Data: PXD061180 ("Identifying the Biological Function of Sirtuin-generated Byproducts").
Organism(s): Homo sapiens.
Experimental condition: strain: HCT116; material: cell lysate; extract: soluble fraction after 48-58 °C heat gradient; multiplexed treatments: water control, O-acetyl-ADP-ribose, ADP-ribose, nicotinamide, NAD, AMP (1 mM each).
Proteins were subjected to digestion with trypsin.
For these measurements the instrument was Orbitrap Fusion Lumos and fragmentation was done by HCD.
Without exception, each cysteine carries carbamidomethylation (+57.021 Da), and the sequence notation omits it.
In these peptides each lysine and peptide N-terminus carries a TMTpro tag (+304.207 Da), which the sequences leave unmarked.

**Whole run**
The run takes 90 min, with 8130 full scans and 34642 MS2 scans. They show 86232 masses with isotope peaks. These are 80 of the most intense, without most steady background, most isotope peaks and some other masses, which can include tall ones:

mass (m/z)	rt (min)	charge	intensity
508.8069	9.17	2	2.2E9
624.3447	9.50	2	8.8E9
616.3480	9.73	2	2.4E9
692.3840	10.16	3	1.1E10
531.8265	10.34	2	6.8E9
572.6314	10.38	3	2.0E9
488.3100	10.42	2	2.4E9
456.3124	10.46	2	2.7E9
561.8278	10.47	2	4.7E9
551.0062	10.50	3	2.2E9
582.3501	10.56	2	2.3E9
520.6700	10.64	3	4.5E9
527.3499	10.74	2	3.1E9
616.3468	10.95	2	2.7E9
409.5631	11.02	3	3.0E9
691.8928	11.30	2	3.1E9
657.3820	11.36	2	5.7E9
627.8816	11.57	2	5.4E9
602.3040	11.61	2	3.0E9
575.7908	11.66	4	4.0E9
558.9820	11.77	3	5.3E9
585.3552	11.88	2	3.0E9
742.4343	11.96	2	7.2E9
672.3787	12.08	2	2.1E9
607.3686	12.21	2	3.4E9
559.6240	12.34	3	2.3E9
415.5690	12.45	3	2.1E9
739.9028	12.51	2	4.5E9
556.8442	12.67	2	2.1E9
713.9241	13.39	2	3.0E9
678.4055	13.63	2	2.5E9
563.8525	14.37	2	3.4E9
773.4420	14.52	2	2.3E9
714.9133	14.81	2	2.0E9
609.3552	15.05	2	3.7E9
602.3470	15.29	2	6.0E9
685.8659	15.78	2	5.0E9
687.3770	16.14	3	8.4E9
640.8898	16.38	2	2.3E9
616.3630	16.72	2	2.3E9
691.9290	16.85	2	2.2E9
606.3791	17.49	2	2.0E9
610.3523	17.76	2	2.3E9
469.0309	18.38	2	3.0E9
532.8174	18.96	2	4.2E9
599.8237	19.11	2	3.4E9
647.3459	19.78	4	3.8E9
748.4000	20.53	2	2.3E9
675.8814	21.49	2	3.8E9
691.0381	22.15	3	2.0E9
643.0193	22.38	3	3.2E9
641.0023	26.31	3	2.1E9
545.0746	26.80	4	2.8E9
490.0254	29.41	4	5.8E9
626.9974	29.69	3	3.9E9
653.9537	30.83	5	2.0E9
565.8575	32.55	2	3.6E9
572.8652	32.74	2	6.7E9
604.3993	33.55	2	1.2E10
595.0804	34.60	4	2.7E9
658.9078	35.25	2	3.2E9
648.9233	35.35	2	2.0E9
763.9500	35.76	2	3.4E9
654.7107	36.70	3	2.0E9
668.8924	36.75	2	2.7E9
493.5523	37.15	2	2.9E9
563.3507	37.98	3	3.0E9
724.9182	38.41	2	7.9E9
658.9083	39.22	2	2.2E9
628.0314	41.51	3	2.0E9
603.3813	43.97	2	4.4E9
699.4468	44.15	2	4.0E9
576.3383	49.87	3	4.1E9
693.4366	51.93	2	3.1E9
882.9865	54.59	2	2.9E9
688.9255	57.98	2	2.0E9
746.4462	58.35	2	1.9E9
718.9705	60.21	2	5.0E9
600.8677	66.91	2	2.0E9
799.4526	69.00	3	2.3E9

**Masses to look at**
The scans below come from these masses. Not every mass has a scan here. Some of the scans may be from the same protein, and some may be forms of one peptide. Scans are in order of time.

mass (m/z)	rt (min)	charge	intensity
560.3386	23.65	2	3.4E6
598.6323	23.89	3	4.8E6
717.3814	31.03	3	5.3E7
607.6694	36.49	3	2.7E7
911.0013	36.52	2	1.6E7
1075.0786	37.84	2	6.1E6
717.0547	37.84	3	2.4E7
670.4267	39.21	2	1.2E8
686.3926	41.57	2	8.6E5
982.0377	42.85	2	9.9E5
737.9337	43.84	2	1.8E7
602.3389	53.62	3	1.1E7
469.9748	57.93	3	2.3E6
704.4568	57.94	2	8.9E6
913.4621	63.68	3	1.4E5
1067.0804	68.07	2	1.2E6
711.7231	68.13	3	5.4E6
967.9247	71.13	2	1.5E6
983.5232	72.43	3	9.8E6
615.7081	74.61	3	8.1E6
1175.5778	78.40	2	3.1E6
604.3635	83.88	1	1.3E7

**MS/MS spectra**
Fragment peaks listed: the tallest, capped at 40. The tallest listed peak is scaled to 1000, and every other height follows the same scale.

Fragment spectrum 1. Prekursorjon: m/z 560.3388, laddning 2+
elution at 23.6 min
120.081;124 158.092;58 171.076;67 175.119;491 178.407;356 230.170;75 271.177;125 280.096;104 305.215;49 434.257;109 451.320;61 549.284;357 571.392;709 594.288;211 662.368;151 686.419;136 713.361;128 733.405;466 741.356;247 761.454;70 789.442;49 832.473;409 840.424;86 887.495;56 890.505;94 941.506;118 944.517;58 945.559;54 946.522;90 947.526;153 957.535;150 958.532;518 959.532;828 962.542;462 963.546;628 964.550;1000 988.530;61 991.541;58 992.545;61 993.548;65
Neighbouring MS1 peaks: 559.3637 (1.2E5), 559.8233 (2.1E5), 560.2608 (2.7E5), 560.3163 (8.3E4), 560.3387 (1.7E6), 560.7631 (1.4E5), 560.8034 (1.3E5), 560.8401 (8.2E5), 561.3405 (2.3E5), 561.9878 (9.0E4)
Assigned peaks:
y(1) +R: 175.119
y(5): 571.392
y(6) +D: 686.419
b(1) +E: 434.257
b(2) +D: 549.284
b(3) +I: 662.368
b(4) +A: 733.405
b(5) +V: 832.473
b(6) +I: 945.559
y(1)-NH3: 158.092
y(2)-NH3: 271.177
whole tag: 305.215
Sequence: EDIAVIR
Confidence in the match: confident
Next best: nothing close
Source protein: General transcription and DNA repair factor IIH helicase subunit XPD (ERCC2, P18074)

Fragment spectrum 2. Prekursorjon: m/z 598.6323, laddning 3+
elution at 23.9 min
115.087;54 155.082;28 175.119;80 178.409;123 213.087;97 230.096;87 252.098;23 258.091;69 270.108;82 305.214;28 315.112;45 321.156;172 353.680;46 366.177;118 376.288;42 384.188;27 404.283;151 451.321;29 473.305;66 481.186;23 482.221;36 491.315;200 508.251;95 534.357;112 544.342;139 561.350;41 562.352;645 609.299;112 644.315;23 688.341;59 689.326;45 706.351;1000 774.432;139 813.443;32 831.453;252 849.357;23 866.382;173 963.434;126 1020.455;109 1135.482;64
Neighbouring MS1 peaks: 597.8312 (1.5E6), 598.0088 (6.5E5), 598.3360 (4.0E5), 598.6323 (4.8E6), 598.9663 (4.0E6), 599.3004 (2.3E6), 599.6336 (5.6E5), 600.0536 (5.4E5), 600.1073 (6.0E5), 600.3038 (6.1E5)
Assigned peaks:
y(1) +R: 175.119
y(4) +GFE: 508.251
y(5) +T: 609.299
y(6) +P: 706.351
y(6)^2: 353.680
y(7) +C: 866.382
y(8) +P: 963.434
y(8)^2: 482.221
y(9) +G: 1020.455
y(10) +D: 1135.482
b(1) +V: 404.283
b(2) +S: 491.315
b(3) +A: 562.352
b(5) +PD: 774.432
b(6) +G: 831.453
y(6)-H2O: 688.341
y(6)-NH3: 689.326
y(7)-NH3: 849.357
b(2)-H2O: 473.305
b(3)-H2O: 544.342
b(6)-H2O: 813.443
a(1): 376.288
a(3): 534.357
int GP: 155.082
int PD: 213.087
int PC-CO: 230.096
int PC: 258.091
int PDG: 270.108
int GPC: 315.112
whole tag: 305.214
Sequence: VSAPDGPCPTGFER
Confidence in the match: confident
Next best: nothing close
Source protein: Latent-transforming growth factor beta-binding protein 4 (LTBP4, Q8N2S1)

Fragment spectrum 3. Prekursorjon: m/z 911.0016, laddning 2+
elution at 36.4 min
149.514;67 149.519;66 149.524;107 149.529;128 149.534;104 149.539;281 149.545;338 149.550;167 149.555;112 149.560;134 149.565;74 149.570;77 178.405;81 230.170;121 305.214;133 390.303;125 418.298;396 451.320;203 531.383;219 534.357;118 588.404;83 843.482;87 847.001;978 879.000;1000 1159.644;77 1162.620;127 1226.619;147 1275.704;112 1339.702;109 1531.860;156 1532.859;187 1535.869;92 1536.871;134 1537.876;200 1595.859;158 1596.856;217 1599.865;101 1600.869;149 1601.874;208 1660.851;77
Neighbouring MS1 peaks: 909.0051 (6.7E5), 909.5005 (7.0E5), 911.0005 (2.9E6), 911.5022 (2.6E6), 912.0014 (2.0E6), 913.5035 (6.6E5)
Assigned peaks:
y(1) +K: 451.320
b(1) +L: 418.298
b(2) +I: 531.383
b(3) +G: 588.404
y(2)-CH4SO: 534.357
y(8)-CH4SO: 1226.619
y(9)-CH4SO: 1339.702
b(8)-CH4SO: 1159.644
a(1): 390.303
p-CH4SO^2: 879.000
whole tag: 305.214
Sequence: LIGM(+15.99)NCTLM(+15.99)K
Confidence in the match: probable
Next best: nothing close
Source protein: Ribonucleoside-diphosphate reductase subunit M2 (RRM2, P31350)

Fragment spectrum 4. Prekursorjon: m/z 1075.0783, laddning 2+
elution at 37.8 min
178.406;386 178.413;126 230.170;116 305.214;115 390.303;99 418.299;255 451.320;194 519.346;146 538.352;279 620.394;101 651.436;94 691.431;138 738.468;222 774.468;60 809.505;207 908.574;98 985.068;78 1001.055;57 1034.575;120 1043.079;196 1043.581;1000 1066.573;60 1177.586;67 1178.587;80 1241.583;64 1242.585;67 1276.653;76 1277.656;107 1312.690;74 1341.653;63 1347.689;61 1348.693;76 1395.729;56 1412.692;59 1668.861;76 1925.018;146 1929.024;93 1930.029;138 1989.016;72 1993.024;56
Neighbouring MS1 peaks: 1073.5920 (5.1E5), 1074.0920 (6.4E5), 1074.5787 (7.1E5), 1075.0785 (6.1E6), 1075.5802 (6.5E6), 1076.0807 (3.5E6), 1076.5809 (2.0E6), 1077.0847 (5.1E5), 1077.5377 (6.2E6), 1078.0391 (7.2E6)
Assigned peaks:
y(1) +K: 451.320
y(2) +S: 538.352
y(3) +L: 651.436
y(4) +S: 738.468
y(5) +A: 809.505
y(6) +V: 908.574
b(1) +L: 418.299
b(2) +T: 519.346
b(3) +T: 620.394
b(4) +A: 691.431
b(8): 1241.583
b(5)-CH4SO: 774.468
b(8)-CH4SO: 1177.586
b(9)-CH4SO: 1276.653
b(10)-CH4SO: 1347.689
a(1): 390.303
p-CH4SO^2: 1043.079
p-NH3^2: 1066.573
whole tag: 305.214
b(8)-CH4SO M+1: 1178.587
b(8) M+1: 1242.585
b(9)-CH4SO M+1: 1277.656
b(10)-CH4SO M+1: 1348.693
Sequence: LTTAM(+15.99)CNEVASLSK
Confidence in the match: confident
Next best: nothing close
Source protein: Protein NOXP20 (FAM114A1, Q8IWE2)

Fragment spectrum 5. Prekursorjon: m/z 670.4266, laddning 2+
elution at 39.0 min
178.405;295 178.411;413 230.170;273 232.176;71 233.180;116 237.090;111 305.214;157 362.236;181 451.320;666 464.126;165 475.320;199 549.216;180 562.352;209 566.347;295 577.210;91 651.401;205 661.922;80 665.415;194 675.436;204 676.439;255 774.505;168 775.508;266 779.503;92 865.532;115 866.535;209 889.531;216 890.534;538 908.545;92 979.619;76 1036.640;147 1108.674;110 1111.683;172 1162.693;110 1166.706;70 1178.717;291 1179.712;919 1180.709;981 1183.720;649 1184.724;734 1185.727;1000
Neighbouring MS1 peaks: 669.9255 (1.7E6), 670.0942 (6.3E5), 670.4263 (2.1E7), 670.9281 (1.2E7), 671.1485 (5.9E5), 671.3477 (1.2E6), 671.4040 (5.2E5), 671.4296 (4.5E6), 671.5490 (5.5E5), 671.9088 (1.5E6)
Assigned peaks:
y(1) +K: 451.320
y(2) +D: 566.347
y(3) +V: 665.415
y(5) +SL: 865.532
b(1) +G: 362.236
b(2) +L: 475.320
b(3) +S: 562.352
b(4) +L: 675.436
b(5) +V: 774.505
b(6) +D: 889.531
whole tag: 305.214
Sequence: GLSLVDK
Confidence in the match: confident
Next best: nothing close
Source protein: Ribonucleoside-diphosphate reductase subunit M2 (RRM2, P31350)

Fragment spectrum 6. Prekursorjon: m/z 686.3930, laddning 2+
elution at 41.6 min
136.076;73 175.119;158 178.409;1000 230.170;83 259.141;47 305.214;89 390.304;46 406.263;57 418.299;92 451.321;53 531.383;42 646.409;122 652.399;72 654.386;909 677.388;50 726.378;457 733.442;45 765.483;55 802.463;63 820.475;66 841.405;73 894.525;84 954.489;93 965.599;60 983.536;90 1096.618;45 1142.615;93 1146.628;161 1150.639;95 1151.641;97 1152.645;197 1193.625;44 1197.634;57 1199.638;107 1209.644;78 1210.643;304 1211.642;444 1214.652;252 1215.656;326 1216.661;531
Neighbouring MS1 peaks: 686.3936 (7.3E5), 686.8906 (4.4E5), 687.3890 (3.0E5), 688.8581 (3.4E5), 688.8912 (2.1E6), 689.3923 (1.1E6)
Assigned peaks:
y(1) +R: 175.119
y(6): 726.378
y(7) +D: 841.405
y(8) +I: 954.489
b(1) +L: 418.299
b(2) +I: 531.383
b(3) +D: 646.409
b(4) +S: 733.442
b(5) +S: 820.475
b(6) +Y: 983.536
b(7) +L: 1096.618
y(2)-NH3: 259.141
b(5)-H2O: 802.463
a(1): 390.304
p-H2O^2: 677.388
imm(Y): 136.076
whole tag: 305.214
Sequence: LIDSSYLTR
Confidence in the match: confident
Next best: nothing close
Source protein: GREB1-like protein (GREB1L, Q9C091)

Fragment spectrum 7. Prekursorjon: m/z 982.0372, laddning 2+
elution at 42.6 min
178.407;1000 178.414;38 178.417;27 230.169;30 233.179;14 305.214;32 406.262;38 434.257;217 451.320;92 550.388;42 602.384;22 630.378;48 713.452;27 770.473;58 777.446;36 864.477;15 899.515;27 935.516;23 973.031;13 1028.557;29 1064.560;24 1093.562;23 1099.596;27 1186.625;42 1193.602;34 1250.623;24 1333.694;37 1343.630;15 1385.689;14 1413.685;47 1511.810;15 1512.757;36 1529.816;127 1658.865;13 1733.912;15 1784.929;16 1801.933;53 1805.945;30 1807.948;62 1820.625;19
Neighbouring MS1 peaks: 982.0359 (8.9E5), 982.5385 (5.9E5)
Assigned peaks:
y(1) +K: 451.320
y(2) +V: 550.388
y(3) +Y: 713.452
y(4) +G: 770.473
y(5) +E: 899.515
y(6) +E: 1028.557
y(7) +A: 1099.596
y(8) +S: 1186.625
y(9) +F: 1333.694
y(11) +PV: 1529.816
b(1) +E: 434.257
b(3) +PV: 630.378
b(4) +F: 777.446
b(5) +S: 864.477
b(6) +A: 935.516
b(7) +E: 1064.560
b(8) +E: 1193.602
b(9) +G: 1250.623
b(10) +Y: 1413.685
b(11) +V: 1512.757
y(11)-H2O: 1511.810
a(1): 406.262
a(3): 602.384
a(10): 1385.689
p-H2O^2: 973.031
whole tag: 305.214
Sequence: EPVFSAEEGYVK
Confidence in the match: confident
Next best: nothing close
Source protein: Echinoderm microtubule-associated protein-like 1 (EML1, O00423)

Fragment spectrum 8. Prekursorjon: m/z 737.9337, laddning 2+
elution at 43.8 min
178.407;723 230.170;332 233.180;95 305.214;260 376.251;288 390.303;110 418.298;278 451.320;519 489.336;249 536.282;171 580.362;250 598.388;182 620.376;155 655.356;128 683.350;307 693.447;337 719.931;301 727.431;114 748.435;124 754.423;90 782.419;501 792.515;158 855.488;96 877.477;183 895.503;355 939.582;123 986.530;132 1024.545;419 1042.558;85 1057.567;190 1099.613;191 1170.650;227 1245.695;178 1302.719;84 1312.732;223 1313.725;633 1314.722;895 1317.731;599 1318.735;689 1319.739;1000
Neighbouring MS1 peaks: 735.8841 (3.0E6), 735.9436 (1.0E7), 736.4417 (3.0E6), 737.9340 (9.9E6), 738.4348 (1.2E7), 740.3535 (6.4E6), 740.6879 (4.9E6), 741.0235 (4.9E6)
Assigned peaks:
y(1) +K: 451.320
y(2) +E: 580.362
y(3) +L: 693.447
y(4) +V: 792.515
y(5) +F: 939.582
y(6) +C: 1099.613
b(1) +A: 376.251
b(2) +C: 536.282
b(3) +F: 683.350
b(4) +V: 782.419
b(5) +L: 895.503
b(6) +E: 1024.545
a(3): 655.356
a(4): 754.423
whole tag: 305.214
Sequence: ACFVLEK
Confidence in the match: confident
Next best: nothing close
Source protein: Melanoma-associated antigen D1 (MAGED1, Q9Y5V3)

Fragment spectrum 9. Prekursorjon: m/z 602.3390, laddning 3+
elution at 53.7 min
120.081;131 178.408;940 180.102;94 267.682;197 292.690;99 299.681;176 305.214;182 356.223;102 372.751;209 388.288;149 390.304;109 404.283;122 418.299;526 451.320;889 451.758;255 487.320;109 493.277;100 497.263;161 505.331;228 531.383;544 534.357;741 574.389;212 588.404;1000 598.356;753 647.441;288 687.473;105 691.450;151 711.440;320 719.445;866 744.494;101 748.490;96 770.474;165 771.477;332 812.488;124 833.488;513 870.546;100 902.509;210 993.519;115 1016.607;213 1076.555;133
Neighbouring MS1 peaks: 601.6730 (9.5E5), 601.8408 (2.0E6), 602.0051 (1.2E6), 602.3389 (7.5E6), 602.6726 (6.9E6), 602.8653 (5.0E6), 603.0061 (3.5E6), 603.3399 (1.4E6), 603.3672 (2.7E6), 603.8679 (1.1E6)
Relative to scan 3, this peptide measures about 15.99 Da lighter. Recurring here: scan 3's b(1), b(2), b(3) and y(1).
Assigned peaks:
y(1) +K: 451.320
y(2) +M(+15.99): 598.356
y(2)^2: 299.681
y(3) +L: 711.440
y(3)^2: 356.223
y(4) +T: 812.488
b(1) +L: 418.299
b(2) +I: 531.383
b(3) +G: 588.404
b(4) +M: 719.445
b(5) +N: 833.488
b(6) +C: 993.519
y(2)-CH4SO: 534.357
y(2)-CH4SO^2: 267.682
y(3)-CH4SO: 647.441
y(4)-CH4SO: 748.490
b(7)-H2O: 1076.555
a(1): 390.304
a(4): 691.450
whole tag: 305.214
Sequence: LIGMNCTLM(+15.99)K
Confidence in the match: confident
Next best: nothing close
Source protein: Ribonucleoside-diphosphate reductase subunit M2 (RRM2, P31350)

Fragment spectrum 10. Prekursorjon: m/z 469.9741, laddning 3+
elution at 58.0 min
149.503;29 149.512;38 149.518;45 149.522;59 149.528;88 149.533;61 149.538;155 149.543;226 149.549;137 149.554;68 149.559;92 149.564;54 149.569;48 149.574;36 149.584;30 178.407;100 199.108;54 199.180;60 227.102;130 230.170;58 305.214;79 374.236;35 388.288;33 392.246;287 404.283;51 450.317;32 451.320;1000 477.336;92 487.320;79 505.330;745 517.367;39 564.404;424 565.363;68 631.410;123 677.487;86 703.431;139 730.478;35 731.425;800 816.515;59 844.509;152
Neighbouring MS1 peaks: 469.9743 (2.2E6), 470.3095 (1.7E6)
Assigned peaks:
y(1) +K: 451.320
y(2) +I: 564.404
y(3) +L: 677.487
b(1) +S: 392.246
b(2) +L: 505.330
b(4) +PE: 731.425
b(5) +L: 844.509
b(2)-H2O: 487.320
a(2): 477.336
a(4): 703.431
a(5): 816.515
int PE-CO: 199.108
int PE: 227.102
whole tag: 305.214
Sequence: SLPELIK
Confidence in the match: probable
Next best: SLPEILK [unlikely]
Source protein: Sacsin (SACS, Q9NZJ4) (or a close relative)

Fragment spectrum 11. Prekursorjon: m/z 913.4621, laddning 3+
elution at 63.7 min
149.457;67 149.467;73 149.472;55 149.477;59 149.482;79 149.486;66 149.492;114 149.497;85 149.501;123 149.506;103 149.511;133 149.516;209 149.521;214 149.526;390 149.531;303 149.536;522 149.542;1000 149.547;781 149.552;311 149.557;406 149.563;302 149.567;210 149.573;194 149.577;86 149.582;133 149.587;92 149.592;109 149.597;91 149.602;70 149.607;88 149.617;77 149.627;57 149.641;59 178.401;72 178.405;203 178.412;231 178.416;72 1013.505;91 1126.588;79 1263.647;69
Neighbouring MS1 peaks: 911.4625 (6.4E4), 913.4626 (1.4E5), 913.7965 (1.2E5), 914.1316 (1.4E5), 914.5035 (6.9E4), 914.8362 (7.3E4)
Assigned peaks:
y(8): 1013.505
y(9) +L: 1126.588
y(10) +H: 1263.647
Sequence: SQNIQEDDLQHLQLFTEYGR
Confidence in the match: possible
Next best: nothing close
Source protein: Atlastin-2 (ATL2, Q8NHH9), if the peptide is right

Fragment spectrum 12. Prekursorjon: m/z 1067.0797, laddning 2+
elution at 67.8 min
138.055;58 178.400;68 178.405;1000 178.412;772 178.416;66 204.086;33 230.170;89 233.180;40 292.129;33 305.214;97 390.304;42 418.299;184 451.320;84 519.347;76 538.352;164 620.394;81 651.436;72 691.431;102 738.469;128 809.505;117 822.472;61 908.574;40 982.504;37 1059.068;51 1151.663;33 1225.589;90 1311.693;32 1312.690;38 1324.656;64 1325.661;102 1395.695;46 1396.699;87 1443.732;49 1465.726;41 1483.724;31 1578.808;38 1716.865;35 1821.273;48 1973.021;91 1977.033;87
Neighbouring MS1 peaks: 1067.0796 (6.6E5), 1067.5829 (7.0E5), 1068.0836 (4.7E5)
Against scan 4, the neutral mass is about 16.00 Da lighter. The peaks in common include scan 4's b(3), b(4), y(1), y(2), y(3), y(4), y(5) and y(6). Shifted by that mass: scan 4's b(8) to 1225.589.
Assigned peaks:
y(1) +K: 451.320
y(2) +S: 538.352
y(3) +L: 651.436
y(4) +S: 738.469
y(5) +A: 809.505
y(6) +V: 908.574
y(8) +NE: 1151.663
y(9) +C: 1311.693
b(1) +L: 418.299
b(2) +T: 519.347
b(3) +T: 620.394
b(4) +A: 691.431
b(5) +M: 822.472
b(6) +C: 982.504
b(8) +NE: 1225.589
b(9) +V: 1324.656
b(10) +A: 1395.695
a(1): 390.304
whole tag: 305.214
y(9) M+1: 1312.690
b(9) M+1: 1325.661
Sequence: LTTAMCNEVASLSK
Confidence in the match: confident
Next best: nothing close
Source protein: Protein NOXP20 (FAM114A1, Q8IWE2)

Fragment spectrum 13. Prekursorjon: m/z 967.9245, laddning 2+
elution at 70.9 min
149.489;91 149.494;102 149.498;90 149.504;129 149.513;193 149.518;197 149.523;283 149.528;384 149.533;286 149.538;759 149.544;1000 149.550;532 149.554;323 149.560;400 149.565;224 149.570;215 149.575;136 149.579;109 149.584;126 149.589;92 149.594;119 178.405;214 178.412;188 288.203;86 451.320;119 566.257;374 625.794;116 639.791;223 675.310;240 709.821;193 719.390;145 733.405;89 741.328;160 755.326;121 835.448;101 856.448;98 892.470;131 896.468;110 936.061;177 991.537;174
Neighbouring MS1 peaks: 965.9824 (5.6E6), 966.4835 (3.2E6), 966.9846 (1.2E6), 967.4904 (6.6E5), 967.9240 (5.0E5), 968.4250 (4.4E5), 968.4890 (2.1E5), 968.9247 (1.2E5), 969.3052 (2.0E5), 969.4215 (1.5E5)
Assigned peaks:
b(4): 719.390
b(5) +H: 856.448
b(7)^2 +CD: 566.257
b(8)^2 +F: 639.791
b(9)^2 +A: 675.310
b(10)^2 +C: 755.326
Sequence: DEGLHCDFACLM(+15.99)F
Confidence in the match: likely
Next best: nothing close
Source protein: Ribonucleoside-diphosphate reductase subunit M2 (RRM2, P31350) (or a close relative), if the peptide is right

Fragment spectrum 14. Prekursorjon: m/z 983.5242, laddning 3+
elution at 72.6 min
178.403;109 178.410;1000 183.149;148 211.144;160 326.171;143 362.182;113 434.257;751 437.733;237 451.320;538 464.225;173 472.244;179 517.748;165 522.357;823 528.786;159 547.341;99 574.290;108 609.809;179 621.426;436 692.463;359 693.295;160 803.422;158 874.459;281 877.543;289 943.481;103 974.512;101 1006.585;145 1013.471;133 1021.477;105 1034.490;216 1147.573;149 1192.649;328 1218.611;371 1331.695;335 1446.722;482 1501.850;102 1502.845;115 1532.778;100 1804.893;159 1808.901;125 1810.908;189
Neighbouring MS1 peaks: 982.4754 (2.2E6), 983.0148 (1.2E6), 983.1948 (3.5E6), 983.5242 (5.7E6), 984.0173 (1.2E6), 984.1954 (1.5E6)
Assigned peaks:
y(1) +K: 451.320
y(2) +A: 522.357
y(3) +V: 621.426
y(4) +A: 692.463
y(7) +GGA: 877.543
y(8) +E: 1006.585
y(10) +GE: 1192.649
y(13) +PLV: 1501.850
b(1) +E: 434.257
b(5): 803.422
b(6) +A: 874.459
b(7) +C: 1034.490
b(8) +L: 1147.573
b(9) +A: 1218.611
b(10) +I: 1331.695
b(11) +D: 1446.722
int PL-CO: 183.149
int PL: 211.144
int IDP: 326.171
y(13) M+1: 1502.845
Sequence: EPGSQACLAIDPLVGEEGGAAVAK via the M+1 peak
Confidence in the match: probable
Next best: nothing close
Source protein: Interleukin-17 receptor A (IL17RA, Q96F46)

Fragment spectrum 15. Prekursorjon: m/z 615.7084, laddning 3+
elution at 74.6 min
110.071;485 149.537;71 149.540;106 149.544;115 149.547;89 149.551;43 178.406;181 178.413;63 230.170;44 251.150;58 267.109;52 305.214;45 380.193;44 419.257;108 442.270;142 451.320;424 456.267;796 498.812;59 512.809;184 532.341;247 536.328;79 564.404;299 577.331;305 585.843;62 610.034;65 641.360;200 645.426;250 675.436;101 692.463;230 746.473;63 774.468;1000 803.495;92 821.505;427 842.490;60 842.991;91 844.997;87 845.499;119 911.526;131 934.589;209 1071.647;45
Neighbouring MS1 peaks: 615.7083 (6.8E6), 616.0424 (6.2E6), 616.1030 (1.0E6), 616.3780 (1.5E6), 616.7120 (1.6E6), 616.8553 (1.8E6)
Assigned peaks:
y(1) +K: 451.320
y(2) +L: 564.404
y(3) +Q: 692.463
y(4) +E: 821.505
y(5) +L: 934.589
y(6) +H: 1071.647
y(6)^2: 536.328
b(1) +N: 419.257
b(2) +I: 532.341
b(3) +L: 645.426
b(4) +E: 774.468
b(5) +H: 911.526
b(5)^2: 456.267
b(6)^2 +L: 512.809
b(7)^2 +E: 577.331
b(8)^2 +Q: 641.360
y(3)-NH3: 675.436
y(4)-H2O: 803.495
a(4): 746.473
p-NH3^3: 610.034
int HL: 251.150
int EH: 267.109
int LEH: 380.193
imm(H): 110.071
whole tag: 305.214
Sequence: NILEHLEQLK
Confidence in the match: confident
Next best: nothing close
Source protein: Isoform 2 of H(+)/Cl(-) exchange transporter 3 (CLCN3, P51790-2)

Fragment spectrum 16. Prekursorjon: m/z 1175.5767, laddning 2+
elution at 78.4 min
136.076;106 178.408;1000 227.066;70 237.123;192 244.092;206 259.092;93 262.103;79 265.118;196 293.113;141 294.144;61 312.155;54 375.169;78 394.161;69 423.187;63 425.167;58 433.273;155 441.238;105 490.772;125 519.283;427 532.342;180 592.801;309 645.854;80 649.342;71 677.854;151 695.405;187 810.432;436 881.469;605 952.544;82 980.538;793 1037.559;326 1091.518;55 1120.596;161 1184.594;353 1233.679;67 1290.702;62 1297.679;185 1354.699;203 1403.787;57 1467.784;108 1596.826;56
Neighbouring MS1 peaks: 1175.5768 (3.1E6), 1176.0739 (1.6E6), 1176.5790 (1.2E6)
Assigned peaks:
y(2) +EN: 262.103
y(3) +Y: 425.167
b(1) +Q: 433.273
b(2) +V: 532.342
b(3) +Y: 695.405
b(4) +D: 810.432
b(5) +A: 881.469
b(6) +V: 980.538
b(7) +G: 1037.559
b(8) +M(+15.99): 1184.594
b(9) +L: 1297.679
b(10) +G: 1354.699
b(11) +I: 1467.784
b(12) +E: 1596.826
y(2)-H2O: 244.092
b(8)-CH4SO: 1120.596
b(9)-CH4SO: 1233.679
b(10)-CH4SO: 1290.702
b(11)-CH4SO: 1403.787
a(6): 952.544
int TY-CO: 237.123
int EE: 259.092
int TY: 265.118
int YE: 293.113
int AVGM(+15.99): 375.169
int TYE: 394.161
imm(Y): 136.076
Sequence: QVYDAVGM(+15.99)LGIEEVTYEN
Confidence in the match: confident
Next best: nothing close
Source protein: Neurolysin, mitochondrial (NLN, Q9BYT8)

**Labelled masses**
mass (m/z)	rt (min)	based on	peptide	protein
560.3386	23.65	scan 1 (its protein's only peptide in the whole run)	EDIAVIR	ERCC2 (rests on one peptide)
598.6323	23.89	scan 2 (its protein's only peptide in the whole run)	VSAPDGPCPTGFER	LTBP4 (rests on one peptide)
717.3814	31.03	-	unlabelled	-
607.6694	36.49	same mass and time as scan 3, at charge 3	LIGM(+15.99)NCTLM(+15.99)K	RRM2
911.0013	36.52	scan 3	LIGM(+15.99)NCTLM(+15.99)K	RRM2
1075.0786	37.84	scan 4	LTTAM(+15.99)CNEVASLSK	FAM114A1
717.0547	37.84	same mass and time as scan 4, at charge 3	LTTAM(+15.99)CNEVASLSK	FAM114A1
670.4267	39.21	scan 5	GLSLVDK	RRM2
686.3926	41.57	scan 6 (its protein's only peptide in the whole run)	LIDSSYLTR	GREB1L (rests on one peptide)
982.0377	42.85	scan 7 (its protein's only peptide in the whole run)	EPVFSAEEGYVK	EML1 (rests on one peptide)
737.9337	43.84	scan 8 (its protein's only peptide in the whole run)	ACFVLEK	MAGED1 (rests on one peptide)
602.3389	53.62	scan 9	LIGMNCTLM(+15.99)K	RRM2
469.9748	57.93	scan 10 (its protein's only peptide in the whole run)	SLPELIK	SACS (or a close relative) (rests on one peptide)
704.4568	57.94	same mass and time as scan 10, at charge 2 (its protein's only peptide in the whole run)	SLPELIK	SACS (or a close relative) (rests on one peptide)
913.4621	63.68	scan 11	SQNIQEDDLQHLQLFTEYGR (uncertain)	ATL2, if the peptide is right
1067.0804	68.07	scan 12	LTTAMCNEVASLSK	FAM114A1
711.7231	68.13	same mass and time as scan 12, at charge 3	LTTAMCNEVASLSK	FAM114A1
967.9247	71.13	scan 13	DEGLHCDFACLM(+15.99)F (uncertain)	RRM2 (or a close relative), if the peptide is right
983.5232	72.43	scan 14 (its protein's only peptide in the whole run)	EPGSQACLAIDPLVGEEGGAAVAK via the M+1 peak	IL17RA (rests on one peptide)
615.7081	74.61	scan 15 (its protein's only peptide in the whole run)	NILEHLEQLK	CLCN3 (rests on one peptide)
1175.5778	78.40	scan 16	QVYDAVGM(+15.99)LGIEEVTYEN	NLN
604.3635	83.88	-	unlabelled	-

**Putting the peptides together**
- Scans 3, 5 and 9: 2 peptides of Ribonucleoside-diphosphate reductase subunit M2 (RRM2, P31350). These scans cover residues 24-30 and 312-321 of its 389 residues. Scan 13 may belong here too.